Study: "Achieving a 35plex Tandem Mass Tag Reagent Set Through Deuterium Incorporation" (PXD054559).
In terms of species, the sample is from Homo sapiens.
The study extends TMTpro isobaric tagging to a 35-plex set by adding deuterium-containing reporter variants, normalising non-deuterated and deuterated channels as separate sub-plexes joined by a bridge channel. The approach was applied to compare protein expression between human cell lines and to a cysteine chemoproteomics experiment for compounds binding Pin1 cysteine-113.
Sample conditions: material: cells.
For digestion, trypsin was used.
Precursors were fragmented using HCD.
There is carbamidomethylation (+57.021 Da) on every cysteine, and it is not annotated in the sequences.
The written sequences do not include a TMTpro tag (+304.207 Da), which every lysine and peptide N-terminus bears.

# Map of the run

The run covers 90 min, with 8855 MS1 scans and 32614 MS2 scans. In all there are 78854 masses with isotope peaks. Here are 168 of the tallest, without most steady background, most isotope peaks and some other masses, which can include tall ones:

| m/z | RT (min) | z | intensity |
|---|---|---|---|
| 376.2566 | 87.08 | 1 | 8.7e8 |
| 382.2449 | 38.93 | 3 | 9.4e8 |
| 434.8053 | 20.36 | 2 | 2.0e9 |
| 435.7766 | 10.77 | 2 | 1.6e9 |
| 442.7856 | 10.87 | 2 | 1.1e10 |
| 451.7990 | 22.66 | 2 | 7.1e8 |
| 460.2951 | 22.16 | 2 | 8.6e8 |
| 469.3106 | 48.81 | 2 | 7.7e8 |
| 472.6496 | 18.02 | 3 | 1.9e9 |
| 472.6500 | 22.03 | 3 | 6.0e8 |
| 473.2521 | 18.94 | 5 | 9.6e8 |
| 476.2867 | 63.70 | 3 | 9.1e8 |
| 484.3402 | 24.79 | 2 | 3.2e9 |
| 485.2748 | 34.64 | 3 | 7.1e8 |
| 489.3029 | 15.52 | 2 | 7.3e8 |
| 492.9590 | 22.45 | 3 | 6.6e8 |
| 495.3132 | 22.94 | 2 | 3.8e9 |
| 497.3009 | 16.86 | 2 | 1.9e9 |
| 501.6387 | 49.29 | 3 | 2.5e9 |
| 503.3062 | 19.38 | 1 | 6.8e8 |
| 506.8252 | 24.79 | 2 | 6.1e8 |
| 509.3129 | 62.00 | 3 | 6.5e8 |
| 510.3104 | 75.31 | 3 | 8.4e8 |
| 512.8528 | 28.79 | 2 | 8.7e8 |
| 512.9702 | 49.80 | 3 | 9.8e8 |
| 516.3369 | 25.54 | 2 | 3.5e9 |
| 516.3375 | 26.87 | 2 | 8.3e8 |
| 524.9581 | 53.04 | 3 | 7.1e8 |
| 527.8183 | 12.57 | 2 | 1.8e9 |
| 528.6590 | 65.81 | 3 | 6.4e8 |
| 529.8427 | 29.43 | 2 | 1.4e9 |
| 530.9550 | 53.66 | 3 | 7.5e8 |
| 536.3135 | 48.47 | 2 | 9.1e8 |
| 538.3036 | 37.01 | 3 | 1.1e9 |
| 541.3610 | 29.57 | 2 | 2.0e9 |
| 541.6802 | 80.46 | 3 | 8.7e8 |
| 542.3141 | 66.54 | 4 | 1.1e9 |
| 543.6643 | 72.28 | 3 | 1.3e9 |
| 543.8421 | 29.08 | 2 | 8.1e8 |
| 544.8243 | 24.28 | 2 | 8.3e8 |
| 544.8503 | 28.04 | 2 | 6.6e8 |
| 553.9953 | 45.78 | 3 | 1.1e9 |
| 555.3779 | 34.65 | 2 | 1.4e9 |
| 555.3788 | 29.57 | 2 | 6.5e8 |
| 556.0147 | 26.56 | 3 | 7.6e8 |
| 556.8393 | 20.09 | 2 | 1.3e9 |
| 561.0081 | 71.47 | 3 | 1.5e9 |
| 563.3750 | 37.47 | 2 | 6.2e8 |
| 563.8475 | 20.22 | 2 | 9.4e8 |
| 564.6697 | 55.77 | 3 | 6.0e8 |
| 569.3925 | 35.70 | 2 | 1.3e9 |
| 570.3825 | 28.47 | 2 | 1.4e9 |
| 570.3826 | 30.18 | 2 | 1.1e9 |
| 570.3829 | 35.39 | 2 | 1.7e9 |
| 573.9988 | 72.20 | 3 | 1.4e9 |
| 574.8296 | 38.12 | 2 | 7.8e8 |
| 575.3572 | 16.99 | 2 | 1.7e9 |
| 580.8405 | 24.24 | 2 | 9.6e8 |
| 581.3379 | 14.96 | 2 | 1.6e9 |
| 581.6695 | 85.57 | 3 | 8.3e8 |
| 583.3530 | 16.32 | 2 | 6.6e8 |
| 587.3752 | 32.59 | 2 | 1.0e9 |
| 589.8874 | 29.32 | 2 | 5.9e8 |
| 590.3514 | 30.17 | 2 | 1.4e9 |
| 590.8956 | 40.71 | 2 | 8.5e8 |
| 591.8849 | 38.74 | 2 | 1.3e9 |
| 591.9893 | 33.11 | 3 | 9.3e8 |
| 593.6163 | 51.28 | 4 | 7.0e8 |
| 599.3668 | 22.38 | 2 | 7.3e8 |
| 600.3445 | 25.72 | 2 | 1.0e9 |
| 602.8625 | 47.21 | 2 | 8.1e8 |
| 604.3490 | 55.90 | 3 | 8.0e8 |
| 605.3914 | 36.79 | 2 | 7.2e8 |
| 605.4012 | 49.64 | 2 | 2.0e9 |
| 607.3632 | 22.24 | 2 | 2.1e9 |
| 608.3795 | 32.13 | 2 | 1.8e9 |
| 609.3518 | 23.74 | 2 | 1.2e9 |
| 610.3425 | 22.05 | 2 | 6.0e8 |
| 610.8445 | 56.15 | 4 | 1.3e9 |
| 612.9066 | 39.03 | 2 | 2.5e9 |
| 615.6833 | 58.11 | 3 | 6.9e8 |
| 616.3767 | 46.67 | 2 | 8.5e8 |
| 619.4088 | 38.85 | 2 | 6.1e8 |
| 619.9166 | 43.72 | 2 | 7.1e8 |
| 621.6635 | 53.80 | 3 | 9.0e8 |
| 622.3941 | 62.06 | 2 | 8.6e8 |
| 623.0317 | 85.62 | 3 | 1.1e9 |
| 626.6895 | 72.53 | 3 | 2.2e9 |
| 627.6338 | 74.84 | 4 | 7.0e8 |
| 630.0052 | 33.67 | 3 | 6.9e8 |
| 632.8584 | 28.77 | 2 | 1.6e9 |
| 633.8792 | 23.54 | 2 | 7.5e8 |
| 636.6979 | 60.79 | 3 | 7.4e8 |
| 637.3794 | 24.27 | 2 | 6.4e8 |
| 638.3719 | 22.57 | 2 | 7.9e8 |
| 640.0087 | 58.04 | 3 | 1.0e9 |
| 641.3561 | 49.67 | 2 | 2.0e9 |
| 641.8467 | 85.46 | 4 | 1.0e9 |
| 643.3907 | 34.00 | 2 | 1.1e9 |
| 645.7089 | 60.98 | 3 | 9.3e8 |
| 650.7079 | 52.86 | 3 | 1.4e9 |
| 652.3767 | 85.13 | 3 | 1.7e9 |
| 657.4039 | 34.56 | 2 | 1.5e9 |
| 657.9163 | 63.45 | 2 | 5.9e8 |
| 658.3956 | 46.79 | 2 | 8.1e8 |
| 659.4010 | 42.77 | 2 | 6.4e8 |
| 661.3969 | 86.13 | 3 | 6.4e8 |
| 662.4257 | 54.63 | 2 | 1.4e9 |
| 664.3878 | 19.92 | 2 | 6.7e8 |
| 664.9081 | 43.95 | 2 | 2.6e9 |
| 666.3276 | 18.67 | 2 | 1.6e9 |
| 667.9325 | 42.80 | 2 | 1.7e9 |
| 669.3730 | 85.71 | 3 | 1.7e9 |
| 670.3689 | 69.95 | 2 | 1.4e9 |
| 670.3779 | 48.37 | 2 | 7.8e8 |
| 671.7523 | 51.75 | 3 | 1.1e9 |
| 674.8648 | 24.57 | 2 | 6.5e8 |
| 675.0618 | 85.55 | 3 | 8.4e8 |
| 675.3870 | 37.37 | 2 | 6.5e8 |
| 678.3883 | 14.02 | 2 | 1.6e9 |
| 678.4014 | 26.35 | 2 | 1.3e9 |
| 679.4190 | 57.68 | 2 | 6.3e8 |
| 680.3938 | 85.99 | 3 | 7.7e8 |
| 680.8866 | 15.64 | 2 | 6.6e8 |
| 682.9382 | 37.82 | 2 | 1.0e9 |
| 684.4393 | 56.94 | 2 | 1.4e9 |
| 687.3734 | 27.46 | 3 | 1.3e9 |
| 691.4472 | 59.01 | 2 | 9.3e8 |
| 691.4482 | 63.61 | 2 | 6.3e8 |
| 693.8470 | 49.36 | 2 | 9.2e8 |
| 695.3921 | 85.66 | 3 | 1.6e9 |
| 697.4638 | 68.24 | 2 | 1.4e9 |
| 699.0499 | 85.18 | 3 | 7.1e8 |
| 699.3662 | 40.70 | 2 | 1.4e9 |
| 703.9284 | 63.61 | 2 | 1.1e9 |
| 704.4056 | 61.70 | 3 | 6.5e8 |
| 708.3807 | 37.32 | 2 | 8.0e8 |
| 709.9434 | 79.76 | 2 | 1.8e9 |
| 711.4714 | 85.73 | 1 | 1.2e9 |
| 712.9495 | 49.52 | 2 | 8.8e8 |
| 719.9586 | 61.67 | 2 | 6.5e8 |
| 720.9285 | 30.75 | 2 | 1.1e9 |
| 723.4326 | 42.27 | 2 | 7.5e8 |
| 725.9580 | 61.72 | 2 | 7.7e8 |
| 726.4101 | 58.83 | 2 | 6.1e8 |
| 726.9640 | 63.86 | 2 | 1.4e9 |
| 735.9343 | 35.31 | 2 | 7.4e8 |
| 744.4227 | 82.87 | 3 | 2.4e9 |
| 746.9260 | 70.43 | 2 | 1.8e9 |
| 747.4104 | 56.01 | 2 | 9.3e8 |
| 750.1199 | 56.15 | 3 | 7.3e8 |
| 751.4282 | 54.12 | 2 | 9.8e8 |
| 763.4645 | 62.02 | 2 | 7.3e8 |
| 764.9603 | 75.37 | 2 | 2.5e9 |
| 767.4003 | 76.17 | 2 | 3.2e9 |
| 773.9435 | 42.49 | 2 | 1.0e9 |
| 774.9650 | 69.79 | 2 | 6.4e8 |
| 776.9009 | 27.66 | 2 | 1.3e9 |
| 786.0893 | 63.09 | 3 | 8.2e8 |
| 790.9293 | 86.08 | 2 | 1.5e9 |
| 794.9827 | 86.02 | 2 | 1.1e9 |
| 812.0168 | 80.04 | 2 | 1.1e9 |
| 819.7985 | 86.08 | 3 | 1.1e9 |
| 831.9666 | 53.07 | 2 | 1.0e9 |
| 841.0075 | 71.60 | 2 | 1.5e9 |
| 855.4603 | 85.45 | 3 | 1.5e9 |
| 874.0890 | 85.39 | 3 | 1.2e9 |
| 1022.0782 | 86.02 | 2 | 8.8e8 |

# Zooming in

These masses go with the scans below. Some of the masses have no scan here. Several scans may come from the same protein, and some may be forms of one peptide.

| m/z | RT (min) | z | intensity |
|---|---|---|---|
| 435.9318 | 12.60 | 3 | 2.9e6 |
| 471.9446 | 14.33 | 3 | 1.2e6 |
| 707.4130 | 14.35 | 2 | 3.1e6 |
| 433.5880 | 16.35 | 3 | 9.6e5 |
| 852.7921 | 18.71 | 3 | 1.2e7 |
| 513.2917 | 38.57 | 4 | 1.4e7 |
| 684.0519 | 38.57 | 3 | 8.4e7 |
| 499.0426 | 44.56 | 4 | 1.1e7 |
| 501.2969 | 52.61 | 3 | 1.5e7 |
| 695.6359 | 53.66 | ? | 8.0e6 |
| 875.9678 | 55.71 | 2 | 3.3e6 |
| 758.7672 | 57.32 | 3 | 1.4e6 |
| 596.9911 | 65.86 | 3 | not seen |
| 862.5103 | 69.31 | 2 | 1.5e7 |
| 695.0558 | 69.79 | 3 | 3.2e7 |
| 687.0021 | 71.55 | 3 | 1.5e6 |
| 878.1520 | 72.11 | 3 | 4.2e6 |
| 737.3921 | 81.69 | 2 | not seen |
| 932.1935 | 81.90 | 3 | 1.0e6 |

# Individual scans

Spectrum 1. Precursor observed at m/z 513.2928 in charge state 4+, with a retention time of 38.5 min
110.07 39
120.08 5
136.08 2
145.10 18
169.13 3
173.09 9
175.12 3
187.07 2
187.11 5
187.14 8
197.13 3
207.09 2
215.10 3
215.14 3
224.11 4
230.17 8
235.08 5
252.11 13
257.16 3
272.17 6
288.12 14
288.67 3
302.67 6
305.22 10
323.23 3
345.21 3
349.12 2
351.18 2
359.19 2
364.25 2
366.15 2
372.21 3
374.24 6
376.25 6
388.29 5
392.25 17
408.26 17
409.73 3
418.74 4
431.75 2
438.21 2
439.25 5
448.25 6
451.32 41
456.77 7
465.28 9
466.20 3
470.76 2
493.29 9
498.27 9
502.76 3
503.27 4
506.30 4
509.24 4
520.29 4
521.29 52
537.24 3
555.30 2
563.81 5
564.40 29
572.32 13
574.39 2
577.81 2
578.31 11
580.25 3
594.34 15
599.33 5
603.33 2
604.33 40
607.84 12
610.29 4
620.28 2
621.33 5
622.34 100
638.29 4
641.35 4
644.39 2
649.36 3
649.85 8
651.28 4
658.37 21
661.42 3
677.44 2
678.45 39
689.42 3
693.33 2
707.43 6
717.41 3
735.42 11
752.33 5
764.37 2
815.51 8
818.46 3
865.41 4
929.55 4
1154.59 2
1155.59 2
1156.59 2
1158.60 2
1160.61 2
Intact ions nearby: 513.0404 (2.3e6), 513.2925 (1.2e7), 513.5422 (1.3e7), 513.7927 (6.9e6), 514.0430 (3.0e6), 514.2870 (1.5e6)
Peptide: SETITADVNHNLK
Match probability: 99%
Peak assignments: {"110.07": "imm. H", "145.10": "TA-CO internal", "173.09": "TA internal", "187.07": "AD internal", "187.11": "DV-CO internal", "187.14": "TI-CO internal", "197.13": "TI-H2O internal", "215.10": "DV internal", "215.14": "TI internal", "224.11": "NH-CO internal", "252.11": "NH internal", "288.12": "TAD internal", "305.22": "cleaved tag", "351.18": "VNH internal", "364.25": "a1", "366.15": "NHN internal", "392.25": "b1", "408.26": "y4++", "439.25": "y9+++", "451.32": "y1", "456.77": "y5-NH3++", "465.28": "y5++", "466.20": "DVNH internal", "493.29": "a2", "503.27": "b2-H2O", "506.30": "y6-NH3++", "521.29": "b2", "563.81": "y7-NH3++", "564.40": "y2", "572.32": "y7++", "594.34": "a3", "599.33": "y8-NH3++", "604.33": "b3-H2O", "607.84": "y8++", "622.34": "b3", "649.36": "y9-H2O++", "649.85": "y9-NH3++", "658.37": "y9++", "661.42": "y3-NH3", "678.45": "y3", "707.43": "a4", "717.41": "b4-H2O", "735.42": "b4", "815.51": "y4", "818.46": "b5-H2O", "929.55": "y5"}

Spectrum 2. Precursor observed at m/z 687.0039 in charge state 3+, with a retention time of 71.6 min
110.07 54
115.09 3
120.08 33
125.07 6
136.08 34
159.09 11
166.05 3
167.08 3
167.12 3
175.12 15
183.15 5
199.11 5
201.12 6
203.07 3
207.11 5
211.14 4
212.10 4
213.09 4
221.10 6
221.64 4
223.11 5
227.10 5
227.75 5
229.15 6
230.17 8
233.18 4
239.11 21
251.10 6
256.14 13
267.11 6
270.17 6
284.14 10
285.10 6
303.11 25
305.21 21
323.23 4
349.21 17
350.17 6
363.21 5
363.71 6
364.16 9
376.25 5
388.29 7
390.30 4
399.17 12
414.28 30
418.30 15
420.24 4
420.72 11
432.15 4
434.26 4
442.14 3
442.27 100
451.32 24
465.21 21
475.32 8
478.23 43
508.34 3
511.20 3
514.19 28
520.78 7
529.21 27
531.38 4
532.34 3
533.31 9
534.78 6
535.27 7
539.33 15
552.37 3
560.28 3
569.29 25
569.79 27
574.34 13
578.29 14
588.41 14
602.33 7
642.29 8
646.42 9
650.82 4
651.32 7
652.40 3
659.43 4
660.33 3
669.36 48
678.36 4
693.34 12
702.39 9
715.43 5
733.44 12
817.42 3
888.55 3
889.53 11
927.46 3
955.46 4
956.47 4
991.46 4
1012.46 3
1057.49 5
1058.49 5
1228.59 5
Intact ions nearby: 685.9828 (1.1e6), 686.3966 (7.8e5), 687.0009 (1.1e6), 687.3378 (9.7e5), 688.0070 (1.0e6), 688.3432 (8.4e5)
Peptide: no reliable match

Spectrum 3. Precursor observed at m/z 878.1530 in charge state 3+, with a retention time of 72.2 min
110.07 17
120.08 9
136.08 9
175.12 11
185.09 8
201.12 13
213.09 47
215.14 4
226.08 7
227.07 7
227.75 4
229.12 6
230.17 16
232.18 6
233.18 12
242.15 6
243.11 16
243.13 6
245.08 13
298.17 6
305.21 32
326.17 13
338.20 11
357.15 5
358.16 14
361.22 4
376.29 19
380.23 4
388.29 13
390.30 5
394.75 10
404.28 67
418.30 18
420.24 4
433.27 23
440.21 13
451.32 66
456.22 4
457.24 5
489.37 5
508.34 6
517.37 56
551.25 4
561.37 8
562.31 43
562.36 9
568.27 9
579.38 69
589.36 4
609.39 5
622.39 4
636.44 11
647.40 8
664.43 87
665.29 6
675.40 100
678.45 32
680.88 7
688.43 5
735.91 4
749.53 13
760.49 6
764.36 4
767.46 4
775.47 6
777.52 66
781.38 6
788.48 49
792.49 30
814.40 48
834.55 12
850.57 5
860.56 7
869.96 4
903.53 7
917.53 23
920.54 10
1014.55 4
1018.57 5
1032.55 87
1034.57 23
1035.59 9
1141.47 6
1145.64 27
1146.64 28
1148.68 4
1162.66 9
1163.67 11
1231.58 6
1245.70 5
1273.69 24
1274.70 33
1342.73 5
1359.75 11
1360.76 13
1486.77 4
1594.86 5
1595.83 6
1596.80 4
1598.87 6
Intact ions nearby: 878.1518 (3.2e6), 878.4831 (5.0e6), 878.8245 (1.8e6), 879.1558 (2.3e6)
Peptide: QELIEDLQPDINQNVQK
Match probability: 99%
Peak assignments: {"185.09": "PD-CO internal", "201.12": "DL-CO internal", "213.09": "PD internal", "215.14": "EL-CO internal", "227.07": "ED-H2O internal", "229.12": "DL internal", "242.15": "LQ internal", "243.11": "NQ internal", "243.13": "EL internal", "245.08": "ED internal", "305.21": "cleaved tag", "326.17": "PDI internal", "357.15": "NQN internal", "358.16": "IED internal", "433.27": "b1", "440.21": "PDIN internal", "451.32": "y1", "456.22": "NQNV internal", "561.37": "y2-H2O", "562.31": "b2", "562.36": "y2-NH3", "568.27": "PDINQ internal", "579.38": "y2", "647.40": "a3", "675.40": "b3", "678.45": "y3", "760.49": "a4", "775.47": "y4-NH3", "788.48": "b4", "792.49": "y4", "903.53": "y5-NH3", "917.53": "b5", "920.54": "y5", "1014.55": "b6-H2O", "1032.55": "b6", "1145.64": "b7", "1146.64": "b7 M+1", "1245.70": "a8", "1273.69": "b8", "1274.70": "b8 M+1", "1342.73": "y9-NH3", "1359.75": "y9", "1360.76": "y9 M+1", "1598.87": "b11"}

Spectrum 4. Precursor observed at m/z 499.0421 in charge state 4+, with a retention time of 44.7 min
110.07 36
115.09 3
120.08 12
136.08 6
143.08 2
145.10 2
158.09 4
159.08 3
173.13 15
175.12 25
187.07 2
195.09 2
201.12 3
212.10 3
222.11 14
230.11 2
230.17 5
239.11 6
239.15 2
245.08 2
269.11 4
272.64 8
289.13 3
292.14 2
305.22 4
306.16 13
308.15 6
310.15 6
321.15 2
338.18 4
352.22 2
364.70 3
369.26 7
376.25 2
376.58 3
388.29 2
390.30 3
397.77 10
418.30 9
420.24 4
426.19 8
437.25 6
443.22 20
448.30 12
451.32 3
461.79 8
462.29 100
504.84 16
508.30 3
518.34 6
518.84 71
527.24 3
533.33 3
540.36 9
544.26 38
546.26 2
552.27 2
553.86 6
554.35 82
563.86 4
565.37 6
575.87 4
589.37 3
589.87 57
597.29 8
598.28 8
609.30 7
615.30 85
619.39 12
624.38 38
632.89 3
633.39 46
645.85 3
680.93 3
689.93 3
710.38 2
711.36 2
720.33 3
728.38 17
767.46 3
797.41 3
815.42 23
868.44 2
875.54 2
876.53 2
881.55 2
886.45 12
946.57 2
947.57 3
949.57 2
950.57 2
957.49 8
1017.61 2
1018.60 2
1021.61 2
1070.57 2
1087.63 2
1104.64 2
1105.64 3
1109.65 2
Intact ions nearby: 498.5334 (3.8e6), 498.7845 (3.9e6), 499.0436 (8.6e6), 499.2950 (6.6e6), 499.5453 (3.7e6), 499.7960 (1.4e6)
Peptide: KGEIAASIATHMR
Match probability: 99%
Peak assignments: {"110.07": "imm. H", "115.09": "AA-CO internal", "143.08": "AA internal", "158.09": "y1-NH3", "159.08": "AS internal", "173.13": "SI-CO internal", "175.12": "y1", "187.07": "GE internal", "201.12": "SI internal", "212.10": "AAS-H2O internal", "222.11": "y3++", "230.11": "AAS internal", "239.11": "TH internal", "269.11": "HM internal", "272.64": "y4++", "289.13": "y2-NH3", "292.14": "ATH-H2O internal", "305.22": "cleaved tag", "306.16": "y2", "308.15": "y5++", "310.15": "ATH internal", "364.70": "y6++", "369.26": "b1++", "397.77": "b2++", "426.19": "y3-NH3", "443.22": "y3", "462.29": "b3++", "518.84": "b4++", "527.24": "y4-NH3", "544.26": "y4", "554.35": "b5++", "589.87": "b6++", "597.29": "y5-H2O", "598.28": "y5-NH3", "615.30": "y5", "624.38": "b7-H2O++", "633.39": "b7++", "680.93": "b8-H2O++", "689.93": "b8++", "710.38": "y6-H2O", "711.36": "y6-NH3", "728.38": "y6", "767.46": "b10-NH3++", "797.41": "y7-H2O", "815.42": "y7", "868.44": "y8-H2O", "886.45": "y8", "957.49": "y9", "1070.57": "y10"}

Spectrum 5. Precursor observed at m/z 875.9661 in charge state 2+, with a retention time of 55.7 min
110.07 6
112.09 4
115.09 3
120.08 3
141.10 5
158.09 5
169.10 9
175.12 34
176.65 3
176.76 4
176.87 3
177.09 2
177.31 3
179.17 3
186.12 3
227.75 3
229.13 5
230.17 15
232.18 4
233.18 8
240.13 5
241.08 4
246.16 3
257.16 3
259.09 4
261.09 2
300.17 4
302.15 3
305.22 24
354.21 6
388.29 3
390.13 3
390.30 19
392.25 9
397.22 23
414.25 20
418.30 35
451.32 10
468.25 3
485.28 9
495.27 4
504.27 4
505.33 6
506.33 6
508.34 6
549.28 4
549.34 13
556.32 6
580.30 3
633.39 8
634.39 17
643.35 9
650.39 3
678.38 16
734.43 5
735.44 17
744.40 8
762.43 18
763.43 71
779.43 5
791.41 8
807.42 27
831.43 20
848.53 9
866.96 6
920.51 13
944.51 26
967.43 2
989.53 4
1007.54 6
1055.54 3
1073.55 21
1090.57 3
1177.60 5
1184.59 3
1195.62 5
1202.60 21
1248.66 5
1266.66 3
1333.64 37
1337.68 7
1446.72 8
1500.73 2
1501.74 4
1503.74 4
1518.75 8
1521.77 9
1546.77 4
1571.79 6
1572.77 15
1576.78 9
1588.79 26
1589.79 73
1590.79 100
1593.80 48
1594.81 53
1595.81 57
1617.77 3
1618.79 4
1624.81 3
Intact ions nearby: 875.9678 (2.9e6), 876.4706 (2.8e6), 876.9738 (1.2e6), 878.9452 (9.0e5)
Peptide: LMEEISTSAAPAAR
Match probability: 99%
Peak assignments: {"112.09": "imm. R-NH3", "158.09": "y1-NH3", "175.12": "y1", "229.13": "y2-NH3", "240.13": "AAP internal", "246.16": "y2", "300.17": "y3-NH3", "305.22": "cleaved tag", "390.13": "MEE internal", "390.30": "a1", "397.22": "y4-NH3", "414.25": "y4", "418.30": "b1", "468.25": "y5-NH3", "485.28": "y5", "549.34": "b2", "556.32": "y6", "643.35": "y7", "650.39": "a3", "678.38": "b3", "744.40": "y8", "779.43": "a4", "807.42": "b4", "831.43": "y9", "866.96": "prec-H2O++", "920.51": "b5", "944.51": "y10", "989.53": "b6-H2O", "1007.54": "b6", "1055.54": "y11-H2O", "1073.55": "y11", "1090.57": "b7-H2O", "1177.60": "b8-H2O", "1184.59": "y12-H2O", "1195.62": "b8", "1202.60": "y12", "1266.66": "b9", "1333.64": "y13", "1337.68": "b10"}

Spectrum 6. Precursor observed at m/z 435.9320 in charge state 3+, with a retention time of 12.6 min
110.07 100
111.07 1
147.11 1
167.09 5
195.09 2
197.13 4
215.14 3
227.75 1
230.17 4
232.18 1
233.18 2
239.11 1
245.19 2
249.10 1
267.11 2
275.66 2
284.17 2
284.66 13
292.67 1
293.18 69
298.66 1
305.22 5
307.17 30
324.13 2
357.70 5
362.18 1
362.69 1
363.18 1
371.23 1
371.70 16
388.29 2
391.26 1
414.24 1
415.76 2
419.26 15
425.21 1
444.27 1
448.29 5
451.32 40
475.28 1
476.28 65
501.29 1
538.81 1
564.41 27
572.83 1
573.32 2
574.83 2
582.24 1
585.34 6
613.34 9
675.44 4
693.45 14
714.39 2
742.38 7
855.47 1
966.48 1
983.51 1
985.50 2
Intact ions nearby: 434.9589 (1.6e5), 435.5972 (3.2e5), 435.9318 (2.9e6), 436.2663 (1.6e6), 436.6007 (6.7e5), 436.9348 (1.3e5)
Peptide: NGNPAPK
Match probability: 70%
Peak assignments: {"305.22": "cleaved tag", "391.26": "a1", "415.76": "y5++", "419.26": "b1", "444.27": "y6++", "448.29": "a2", "451.32": "y1", "476.28": "b2", "855.47": "b6"}

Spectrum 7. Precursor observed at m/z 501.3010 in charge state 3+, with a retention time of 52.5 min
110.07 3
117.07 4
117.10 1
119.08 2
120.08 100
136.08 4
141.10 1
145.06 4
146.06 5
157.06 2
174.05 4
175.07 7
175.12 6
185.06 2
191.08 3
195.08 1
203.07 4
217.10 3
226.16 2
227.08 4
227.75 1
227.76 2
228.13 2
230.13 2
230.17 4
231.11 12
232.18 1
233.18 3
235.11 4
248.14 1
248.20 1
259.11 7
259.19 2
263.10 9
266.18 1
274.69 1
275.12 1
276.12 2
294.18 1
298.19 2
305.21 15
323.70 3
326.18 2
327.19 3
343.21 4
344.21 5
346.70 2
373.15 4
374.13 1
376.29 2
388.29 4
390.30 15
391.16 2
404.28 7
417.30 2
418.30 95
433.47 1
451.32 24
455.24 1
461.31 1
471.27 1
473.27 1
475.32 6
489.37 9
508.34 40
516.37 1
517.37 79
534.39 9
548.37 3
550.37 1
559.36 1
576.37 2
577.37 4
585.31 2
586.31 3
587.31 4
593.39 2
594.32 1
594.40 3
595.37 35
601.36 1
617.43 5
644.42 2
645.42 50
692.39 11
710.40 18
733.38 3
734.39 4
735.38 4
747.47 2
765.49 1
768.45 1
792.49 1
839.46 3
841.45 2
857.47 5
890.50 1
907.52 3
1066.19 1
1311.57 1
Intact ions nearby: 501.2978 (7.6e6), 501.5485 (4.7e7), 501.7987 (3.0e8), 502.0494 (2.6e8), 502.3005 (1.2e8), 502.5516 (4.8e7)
Peptide: LVQFDSGK
Match probability: 99%
Peak assignments: {"117.07": "SG-CO internal", "120.08": "imm. F", "145.06": "SG internal", "175.07": "DS-CO internal", "185.06": "DS-H2O internal", "203.07": "DS internal", "226.16": "y1++", "228.13": "VQ internal", "235.11": "FD-CO internal", "263.10": "FD internal", "298.19": "y3++", "305.21": "cleaved tag", "346.70": "y4-H2O++", "390.30": "a1", "391.16": "QFD internal", "418.30": "b1", "451.32": "y1", "489.37": "a2", "508.34": "y2", "517.37": "b2", "577.37": "y3-H2O", "595.37": "y3", "617.43": "a3", "645.42": "b3", "692.39": "y4-H2O", "710.40": "y4", "792.49": "b4", "839.46": "y5-H2O", "857.47": "y5", "890.50": "b5-NH3", "907.52": "b5"}

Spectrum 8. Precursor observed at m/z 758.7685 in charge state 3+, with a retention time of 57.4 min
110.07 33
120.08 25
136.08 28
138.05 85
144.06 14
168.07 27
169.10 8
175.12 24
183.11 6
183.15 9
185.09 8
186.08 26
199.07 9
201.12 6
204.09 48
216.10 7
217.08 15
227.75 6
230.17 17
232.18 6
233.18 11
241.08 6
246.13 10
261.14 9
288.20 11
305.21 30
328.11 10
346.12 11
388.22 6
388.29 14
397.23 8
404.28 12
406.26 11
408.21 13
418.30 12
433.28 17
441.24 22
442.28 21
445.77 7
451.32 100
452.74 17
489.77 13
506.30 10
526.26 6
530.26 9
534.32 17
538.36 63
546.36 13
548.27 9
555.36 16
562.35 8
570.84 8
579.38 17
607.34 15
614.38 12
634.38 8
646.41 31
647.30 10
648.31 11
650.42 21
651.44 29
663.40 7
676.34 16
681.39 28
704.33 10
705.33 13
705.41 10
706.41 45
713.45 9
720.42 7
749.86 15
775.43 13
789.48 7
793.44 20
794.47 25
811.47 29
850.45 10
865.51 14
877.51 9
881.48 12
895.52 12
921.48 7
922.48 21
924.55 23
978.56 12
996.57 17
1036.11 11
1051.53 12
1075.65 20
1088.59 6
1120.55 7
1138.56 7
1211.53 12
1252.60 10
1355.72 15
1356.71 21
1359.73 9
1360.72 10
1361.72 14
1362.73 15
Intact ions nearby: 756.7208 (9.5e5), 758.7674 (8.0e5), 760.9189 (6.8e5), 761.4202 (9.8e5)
Peptide: TQFLTTPISQAQK with O-linked sugar of composition HexNAc1 (+203.079 Da) (unlocalised)
Match probability: 90%
Peak assignments: {"120.08": "imm. F", "138.05": "HexNAc fragment oxonium", "144.06": "HexNAc fragment oxonium", "168.07": "HexNAc-2H2O oxonium", "186.08": "HexNAc-H2O oxonium", "204.09": "HexNAc oxonium", "305.21": "cleaved tag", "406.26": "b1", "451.32": "y1", "534.32": "b2", "562.35": "y2-NH3", "579.38": "y2", "650.42": "y3", "681.39": "b3", "794.47": "b4", "865.51": "y5", "877.51": "b5-H2O", "895.52": "b5", "978.56": "b6-H2O", "996.57": "b6", "1036.11": "Y0++", "1075.65": "y7"}

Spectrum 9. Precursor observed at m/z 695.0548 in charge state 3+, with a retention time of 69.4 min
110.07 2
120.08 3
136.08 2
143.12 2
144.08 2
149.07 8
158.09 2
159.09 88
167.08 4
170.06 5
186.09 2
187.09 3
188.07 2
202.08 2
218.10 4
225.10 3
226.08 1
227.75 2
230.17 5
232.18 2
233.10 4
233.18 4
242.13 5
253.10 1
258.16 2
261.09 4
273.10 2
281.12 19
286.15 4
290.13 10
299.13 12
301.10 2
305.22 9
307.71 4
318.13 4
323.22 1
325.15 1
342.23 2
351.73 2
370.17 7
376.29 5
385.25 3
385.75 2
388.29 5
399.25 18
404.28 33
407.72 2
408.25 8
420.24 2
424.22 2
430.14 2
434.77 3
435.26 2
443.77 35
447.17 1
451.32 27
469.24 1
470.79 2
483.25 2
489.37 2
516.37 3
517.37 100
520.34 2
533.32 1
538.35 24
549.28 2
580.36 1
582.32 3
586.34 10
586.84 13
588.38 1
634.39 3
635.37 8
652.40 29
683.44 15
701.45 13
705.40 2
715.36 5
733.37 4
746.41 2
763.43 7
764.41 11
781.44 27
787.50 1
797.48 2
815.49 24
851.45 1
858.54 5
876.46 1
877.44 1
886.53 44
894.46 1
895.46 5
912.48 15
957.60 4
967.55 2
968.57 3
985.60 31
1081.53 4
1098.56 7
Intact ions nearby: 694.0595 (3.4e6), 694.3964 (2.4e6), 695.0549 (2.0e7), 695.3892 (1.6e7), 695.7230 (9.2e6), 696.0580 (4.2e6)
Peptide: VLPSNAVWMENSK
Match probability: 99%
Peak assignments: {"158.09": "NA-CO internal", "159.09": "imm. W", "186.09": "NA internal", "202.08": "SN internal", "233.10": "ME-CO internal", "258.16": "VW-CO internal", "261.09": "ME internal", "281.12": "PSN-H2O internal", "286.15": "VW internal", "290.13": "WM-CO internal", "299.13": "PSN internal", "305.22": "cleaved tag", "318.13": "WM internal", "370.17": "PSNA internal", "376.29": "a1", "404.28": "b1", "447.17": "WME internal", "451.32": "y1", "469.24": "PSNAV internal", "489.37": "a2", "517.37": "b2", "520.34": "y2-H2O", "538.35": "y2", "634.39": "y3-H2O", "635.37": "y3-NH3", "652.40": "y3", "683.44": "b4-H2O", "701.45": "b4", "763.43": "y4-H2O", "764.41": "y4-NH3", "781.44": "y4", "787.50": "a5", "797.48": "b5-H2O", "815.49": "b5", "858.54": "a6", "886.53": "b6", "894.46": "y5-H2O", "895.46": "y5-NH3", "912.48": "y5", "957.60": "a7", "968.57": "b7-NH3", "985.60": "b7", "1081.53": "y6-NH3", "1098.56": "y6"}

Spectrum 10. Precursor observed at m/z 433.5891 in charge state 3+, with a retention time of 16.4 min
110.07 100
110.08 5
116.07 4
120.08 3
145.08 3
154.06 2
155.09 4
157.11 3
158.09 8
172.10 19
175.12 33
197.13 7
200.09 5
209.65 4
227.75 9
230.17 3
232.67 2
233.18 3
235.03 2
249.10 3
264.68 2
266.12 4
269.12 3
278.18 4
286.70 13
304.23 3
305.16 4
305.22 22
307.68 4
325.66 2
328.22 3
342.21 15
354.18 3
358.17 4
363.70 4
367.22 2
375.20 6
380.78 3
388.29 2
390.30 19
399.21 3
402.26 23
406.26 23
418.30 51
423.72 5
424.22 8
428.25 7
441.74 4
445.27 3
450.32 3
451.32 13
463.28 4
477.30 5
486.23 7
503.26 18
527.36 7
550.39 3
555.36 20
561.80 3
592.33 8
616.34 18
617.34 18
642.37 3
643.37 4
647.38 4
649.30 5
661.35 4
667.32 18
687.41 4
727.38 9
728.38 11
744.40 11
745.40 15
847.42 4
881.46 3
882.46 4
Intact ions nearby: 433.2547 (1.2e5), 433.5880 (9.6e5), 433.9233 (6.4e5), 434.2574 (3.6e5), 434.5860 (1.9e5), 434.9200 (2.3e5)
Peptide: IHQLQAER
Match probability: 99%
Peak assignments: {"110.07": "imm. H", "157.11": "y1-H2O", "158.09": "y1-NH3", "175.12": "y1", "266.12": "HQ internal", "278.18": "b2++", "305.22": "cleaved tag", "342.21": "b3++", "358.17": "y3-NH3", "363.70": "y6-H2O++", "375.20": "y3", "390.30": "a1", "418.30": "b1", "486.23": "y4-NH3", "503.26": "y4", "527.36": "a2", "555.36": "b2", "616.34": "y5", "727.38": "y6-NH3", "744.40": "y6", "881.46": "y7"}

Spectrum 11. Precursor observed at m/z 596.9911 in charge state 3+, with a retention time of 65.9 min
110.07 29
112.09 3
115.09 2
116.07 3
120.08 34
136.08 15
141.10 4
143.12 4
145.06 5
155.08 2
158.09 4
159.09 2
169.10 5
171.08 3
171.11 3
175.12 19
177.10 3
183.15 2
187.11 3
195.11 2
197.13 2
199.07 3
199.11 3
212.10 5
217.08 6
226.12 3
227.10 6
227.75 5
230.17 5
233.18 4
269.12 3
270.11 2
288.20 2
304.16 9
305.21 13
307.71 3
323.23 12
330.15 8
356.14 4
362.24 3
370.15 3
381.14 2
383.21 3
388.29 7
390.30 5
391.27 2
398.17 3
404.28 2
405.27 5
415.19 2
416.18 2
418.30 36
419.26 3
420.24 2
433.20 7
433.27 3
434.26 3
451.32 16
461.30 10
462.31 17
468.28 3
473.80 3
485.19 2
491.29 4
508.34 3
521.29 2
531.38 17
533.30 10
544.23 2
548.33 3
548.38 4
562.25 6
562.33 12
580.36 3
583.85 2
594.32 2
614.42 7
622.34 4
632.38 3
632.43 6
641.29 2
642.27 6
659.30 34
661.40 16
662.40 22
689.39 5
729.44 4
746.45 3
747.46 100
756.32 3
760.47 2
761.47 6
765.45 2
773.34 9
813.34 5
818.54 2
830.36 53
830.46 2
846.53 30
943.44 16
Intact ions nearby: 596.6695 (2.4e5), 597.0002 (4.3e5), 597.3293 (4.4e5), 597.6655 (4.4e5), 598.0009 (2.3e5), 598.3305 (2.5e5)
Peptide: IITDVIGNPEEER
Match probability: 99%
Peak assignments: {"112.09": "imm. R-NH3", "143.12": "IG-CO internal", "158.09": "y1-NH3", "171.11": "IG internal", "175.12": "y1", "199.07": "TD-H2O internal", "199.11": "PE-CO internal", "212.10": "NP internal", "217.08": "TD internal", "227.10": "PE internal", "269.12": "GNP internal", "304.16": "y2", "305.21": "cleaved tag", "330.15": "y5++", "356.14": "PEE internal", "390.30": "a1", "398.17": "GNPE internal", "415.19": "y3-H2O", "416.18": "y3-NH3", "418.30": "b1", "433.20": "y3", "485.19": "PEEE internal", "531.38": "b2", "544.23": "y4-H2O", "562.25": "y4", "614.42": "b3-H2O", "632.43": "b3", "641.29": "y5-H2O", "642.27": "y5-NH3", "659.30": "y5", "729.44": "b4-H2O", "747.46": "b4", "756.32": "y6-NH3", "773.34": "y6", "813.34": "y7-NH3", "830.36": "y7", "846.53": "b5", "943.44": "y8"}

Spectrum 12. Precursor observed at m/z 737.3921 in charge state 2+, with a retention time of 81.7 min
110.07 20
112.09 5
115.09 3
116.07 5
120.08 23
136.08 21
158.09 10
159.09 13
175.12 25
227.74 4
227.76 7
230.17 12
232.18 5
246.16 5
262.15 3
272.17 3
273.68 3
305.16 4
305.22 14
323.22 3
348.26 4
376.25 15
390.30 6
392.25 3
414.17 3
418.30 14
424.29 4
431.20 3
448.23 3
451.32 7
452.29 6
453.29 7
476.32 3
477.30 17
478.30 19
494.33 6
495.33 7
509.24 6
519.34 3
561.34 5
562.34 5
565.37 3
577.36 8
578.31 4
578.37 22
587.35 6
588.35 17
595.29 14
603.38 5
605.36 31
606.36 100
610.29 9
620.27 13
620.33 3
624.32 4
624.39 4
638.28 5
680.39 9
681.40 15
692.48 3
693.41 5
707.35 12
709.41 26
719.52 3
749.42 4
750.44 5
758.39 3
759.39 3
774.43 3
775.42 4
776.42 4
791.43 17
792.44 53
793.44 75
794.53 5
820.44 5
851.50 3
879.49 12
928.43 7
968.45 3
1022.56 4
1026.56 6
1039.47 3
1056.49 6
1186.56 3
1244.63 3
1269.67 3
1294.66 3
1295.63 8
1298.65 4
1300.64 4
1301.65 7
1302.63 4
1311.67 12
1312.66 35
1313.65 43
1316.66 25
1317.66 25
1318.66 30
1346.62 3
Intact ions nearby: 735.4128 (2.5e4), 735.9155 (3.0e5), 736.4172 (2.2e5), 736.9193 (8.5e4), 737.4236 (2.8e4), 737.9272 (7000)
Peptide: LQGFEFWSR
Match probability: 90%
Peak assignments: {"112.09": "imm. R-NH3", "120.08": "imm. F", "158.09": "y1-NH3", "159.09": "imm. W", "175.12": "y1", "262.15": "y2", "305.22": "cleaved tag", "390.30": "a1", "418.30": "b1", "431.20": "y3-NH3", "448.23": "y3", "595.29": "y4", "603.38": "b3", "750.44": "b4", "851.50": "a5", "879.49": "b5", "928.43": "y7", "1026.56": "b6", "1039.47": "y8-NH3", "1056.49": "y8"}

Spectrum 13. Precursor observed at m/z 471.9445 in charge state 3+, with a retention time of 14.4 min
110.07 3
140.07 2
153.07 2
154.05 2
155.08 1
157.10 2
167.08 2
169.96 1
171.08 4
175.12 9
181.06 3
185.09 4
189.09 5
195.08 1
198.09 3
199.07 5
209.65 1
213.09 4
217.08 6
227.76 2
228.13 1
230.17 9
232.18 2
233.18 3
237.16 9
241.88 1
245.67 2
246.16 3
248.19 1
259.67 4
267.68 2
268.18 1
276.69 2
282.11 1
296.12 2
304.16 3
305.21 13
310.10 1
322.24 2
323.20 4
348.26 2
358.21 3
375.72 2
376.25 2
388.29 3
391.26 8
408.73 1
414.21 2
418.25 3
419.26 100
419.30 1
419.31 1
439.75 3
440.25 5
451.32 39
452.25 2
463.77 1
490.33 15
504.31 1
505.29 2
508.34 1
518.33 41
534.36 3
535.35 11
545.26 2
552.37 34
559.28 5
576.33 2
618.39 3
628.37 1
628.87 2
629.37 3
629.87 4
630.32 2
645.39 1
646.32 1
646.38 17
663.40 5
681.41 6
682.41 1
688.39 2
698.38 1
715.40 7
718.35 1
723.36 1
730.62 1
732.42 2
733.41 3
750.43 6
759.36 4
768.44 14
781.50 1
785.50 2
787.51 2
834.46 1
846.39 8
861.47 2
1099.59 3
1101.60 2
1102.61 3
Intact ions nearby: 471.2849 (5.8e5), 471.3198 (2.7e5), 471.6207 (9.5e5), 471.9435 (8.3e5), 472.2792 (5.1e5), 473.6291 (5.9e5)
Peptide: NVQSETK
Match probability: 99%
Peak assignments: {"189.09": "SE-CO internal", "199.07": "SE-H2O internal", "217.08": "SE internal", "228.13": "VQ internal", "267.68": "y2-H2O++", "276.69": "y2++", "305.21": "cleaved tag", "375.72": "y4-H2O++", "391.26": "a1", "419.26": "b1", "439.75": "y5-H2O++", "451.32": "y1", "490.33": "a2", "518.33": "b2", "534.36": "y2-H2O", "552.37": "y2", "618.39": "a3", "628.37": "b3-H2O", "646.38": "b3", "663.40": "y3-H2O", "681.41": "y3", "715.40": "b4-H2O", "733.41": "b4", "750.43": "y4-H2O", "768.44": "y4"}

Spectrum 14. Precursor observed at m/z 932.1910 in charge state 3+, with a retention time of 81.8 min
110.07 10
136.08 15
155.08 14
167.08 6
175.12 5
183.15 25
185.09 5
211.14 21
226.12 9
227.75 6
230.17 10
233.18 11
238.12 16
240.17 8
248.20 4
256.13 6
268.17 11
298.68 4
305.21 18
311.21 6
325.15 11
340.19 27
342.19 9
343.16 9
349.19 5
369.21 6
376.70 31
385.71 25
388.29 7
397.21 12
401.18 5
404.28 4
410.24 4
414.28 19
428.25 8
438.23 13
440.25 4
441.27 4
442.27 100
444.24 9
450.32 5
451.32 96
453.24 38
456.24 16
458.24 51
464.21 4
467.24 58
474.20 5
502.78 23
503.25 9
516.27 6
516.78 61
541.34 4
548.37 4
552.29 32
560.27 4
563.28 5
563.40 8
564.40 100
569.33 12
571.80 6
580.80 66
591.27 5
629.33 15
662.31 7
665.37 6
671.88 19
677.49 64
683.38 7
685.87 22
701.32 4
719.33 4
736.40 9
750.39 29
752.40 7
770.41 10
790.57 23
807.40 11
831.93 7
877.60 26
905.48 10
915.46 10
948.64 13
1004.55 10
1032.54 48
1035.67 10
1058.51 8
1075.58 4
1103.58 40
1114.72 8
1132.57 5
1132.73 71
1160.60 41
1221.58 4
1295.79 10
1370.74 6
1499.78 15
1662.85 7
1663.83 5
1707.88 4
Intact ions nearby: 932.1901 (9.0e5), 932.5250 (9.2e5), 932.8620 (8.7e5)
Peptide: HPGSSYVAGPLEYPSASLILK
Match probability: 99%
Peak assignments: {"110.07": "imm. H", "136.08": "imm. Y", "155.08": "PG internal", "167.08": "PS-H2O internal", "183.15": "PL-CO internal", "185.09": "PS internal", "211.14": "PL internal", "226.12": "AGP internal", "238.12": "PSA-H2O internal", "256.13": "PSA internal", "268.17": "GPL internal", "298.68": "b3++", "305.21": "cleaved tag", "340.19": "PLE internal", "342.19": "b4++", "343.16": "PSAS internal", "376.70": "b5-H2O++", "385.71": "b5++", "397.21": "GPLE internal", "414.28": "a1", "442.27": "b1", "451.32": "y1", "456.24": "PSASL internal", "458.24": "b6-H2O++", "467.24": "b6++", "503.25": "PLEY internal", "516.78": "b7++", "552.29": "b8++", "564.40": "y2", "569.33": "PSASLI internal", "571.80": "b9-H2O++", "580.80": "b9++", "591.27": "PGSSYV internal", "629.33": "b10++", "665.37": "b4-H2O", "677.49": "y3", "683.38": "b4", "685.87": "b11++", "750.39": "b12++", "752.40": "b5-H2O", "770.41": "b5", "790.57": "y4", "831.93": "b13++", "877.60": "y5", "915.46": "b6-H2O", "948.64": "y6", "1004.55": "a7", "1032.54": "b7", "1035.67": "y7", "1075.58": "a8", "1103.58": "b8", "1114.72": "y8-H2O", "1132.73": "y8", "1160.60": "b9", "1295.79": "y9", "1370.74": "b11", "1499.78": "b12", "1662.85": "b13"}

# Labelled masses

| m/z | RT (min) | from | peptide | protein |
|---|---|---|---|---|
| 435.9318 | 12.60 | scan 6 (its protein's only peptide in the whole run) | NGNPAPK (uncertain) | BCAM, if the peptide is right (rests on one peptide) |
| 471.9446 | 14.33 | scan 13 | NVQSETK | HLTF |
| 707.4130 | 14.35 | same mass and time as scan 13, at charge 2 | NVQSETK | HLTF |
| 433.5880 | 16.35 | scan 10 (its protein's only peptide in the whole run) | IHQLQAER | REX1BD (rests on one peptide) |
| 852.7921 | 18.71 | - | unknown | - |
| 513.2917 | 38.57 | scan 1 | SETITADVNHNLK | UAP1 |
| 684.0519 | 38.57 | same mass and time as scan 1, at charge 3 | SETITADVNHNLK | UAP1 |
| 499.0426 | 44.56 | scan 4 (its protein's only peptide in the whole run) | KGEIAASIATHMR | SCO1 (rests on one peptide) |
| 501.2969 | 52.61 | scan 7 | LVQFDSGK | EP400 |
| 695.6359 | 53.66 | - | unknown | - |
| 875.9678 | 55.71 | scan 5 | LMEEISTSAAPAAR | EP400 |
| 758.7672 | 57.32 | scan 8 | TQFLTTPISQAQK with O-linked sugar of composition HexNAc1 (+203.079 Da) (unlocalised) | EP400 |
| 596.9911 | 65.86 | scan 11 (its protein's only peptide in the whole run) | IITDVIGNPEEER | SMARCD2 (rests on one peptide) |
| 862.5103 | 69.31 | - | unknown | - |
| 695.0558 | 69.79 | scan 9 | VLPSNAVWMENSK | ACOT9 |
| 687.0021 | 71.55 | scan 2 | unknown | - |
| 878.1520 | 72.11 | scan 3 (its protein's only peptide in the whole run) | QELIEDLQPDINQNVQK | HOOK1 (rests on one peptide) |
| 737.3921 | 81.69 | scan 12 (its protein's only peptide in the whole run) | LQGFEFWSR | DUS1L (rests on one peptide) |
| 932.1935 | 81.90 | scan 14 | HPGSSYVAGPLEYPSASLILK | EP400 |

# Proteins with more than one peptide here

- Scans 5, 7, 8 and 14: 4 peptides of E1A-binding protein p400 (EP400, Q96L91). These scans cover residues 1378-1398, 1439-1452, 1892-1899 and 3019-3031 of its 3159 residues.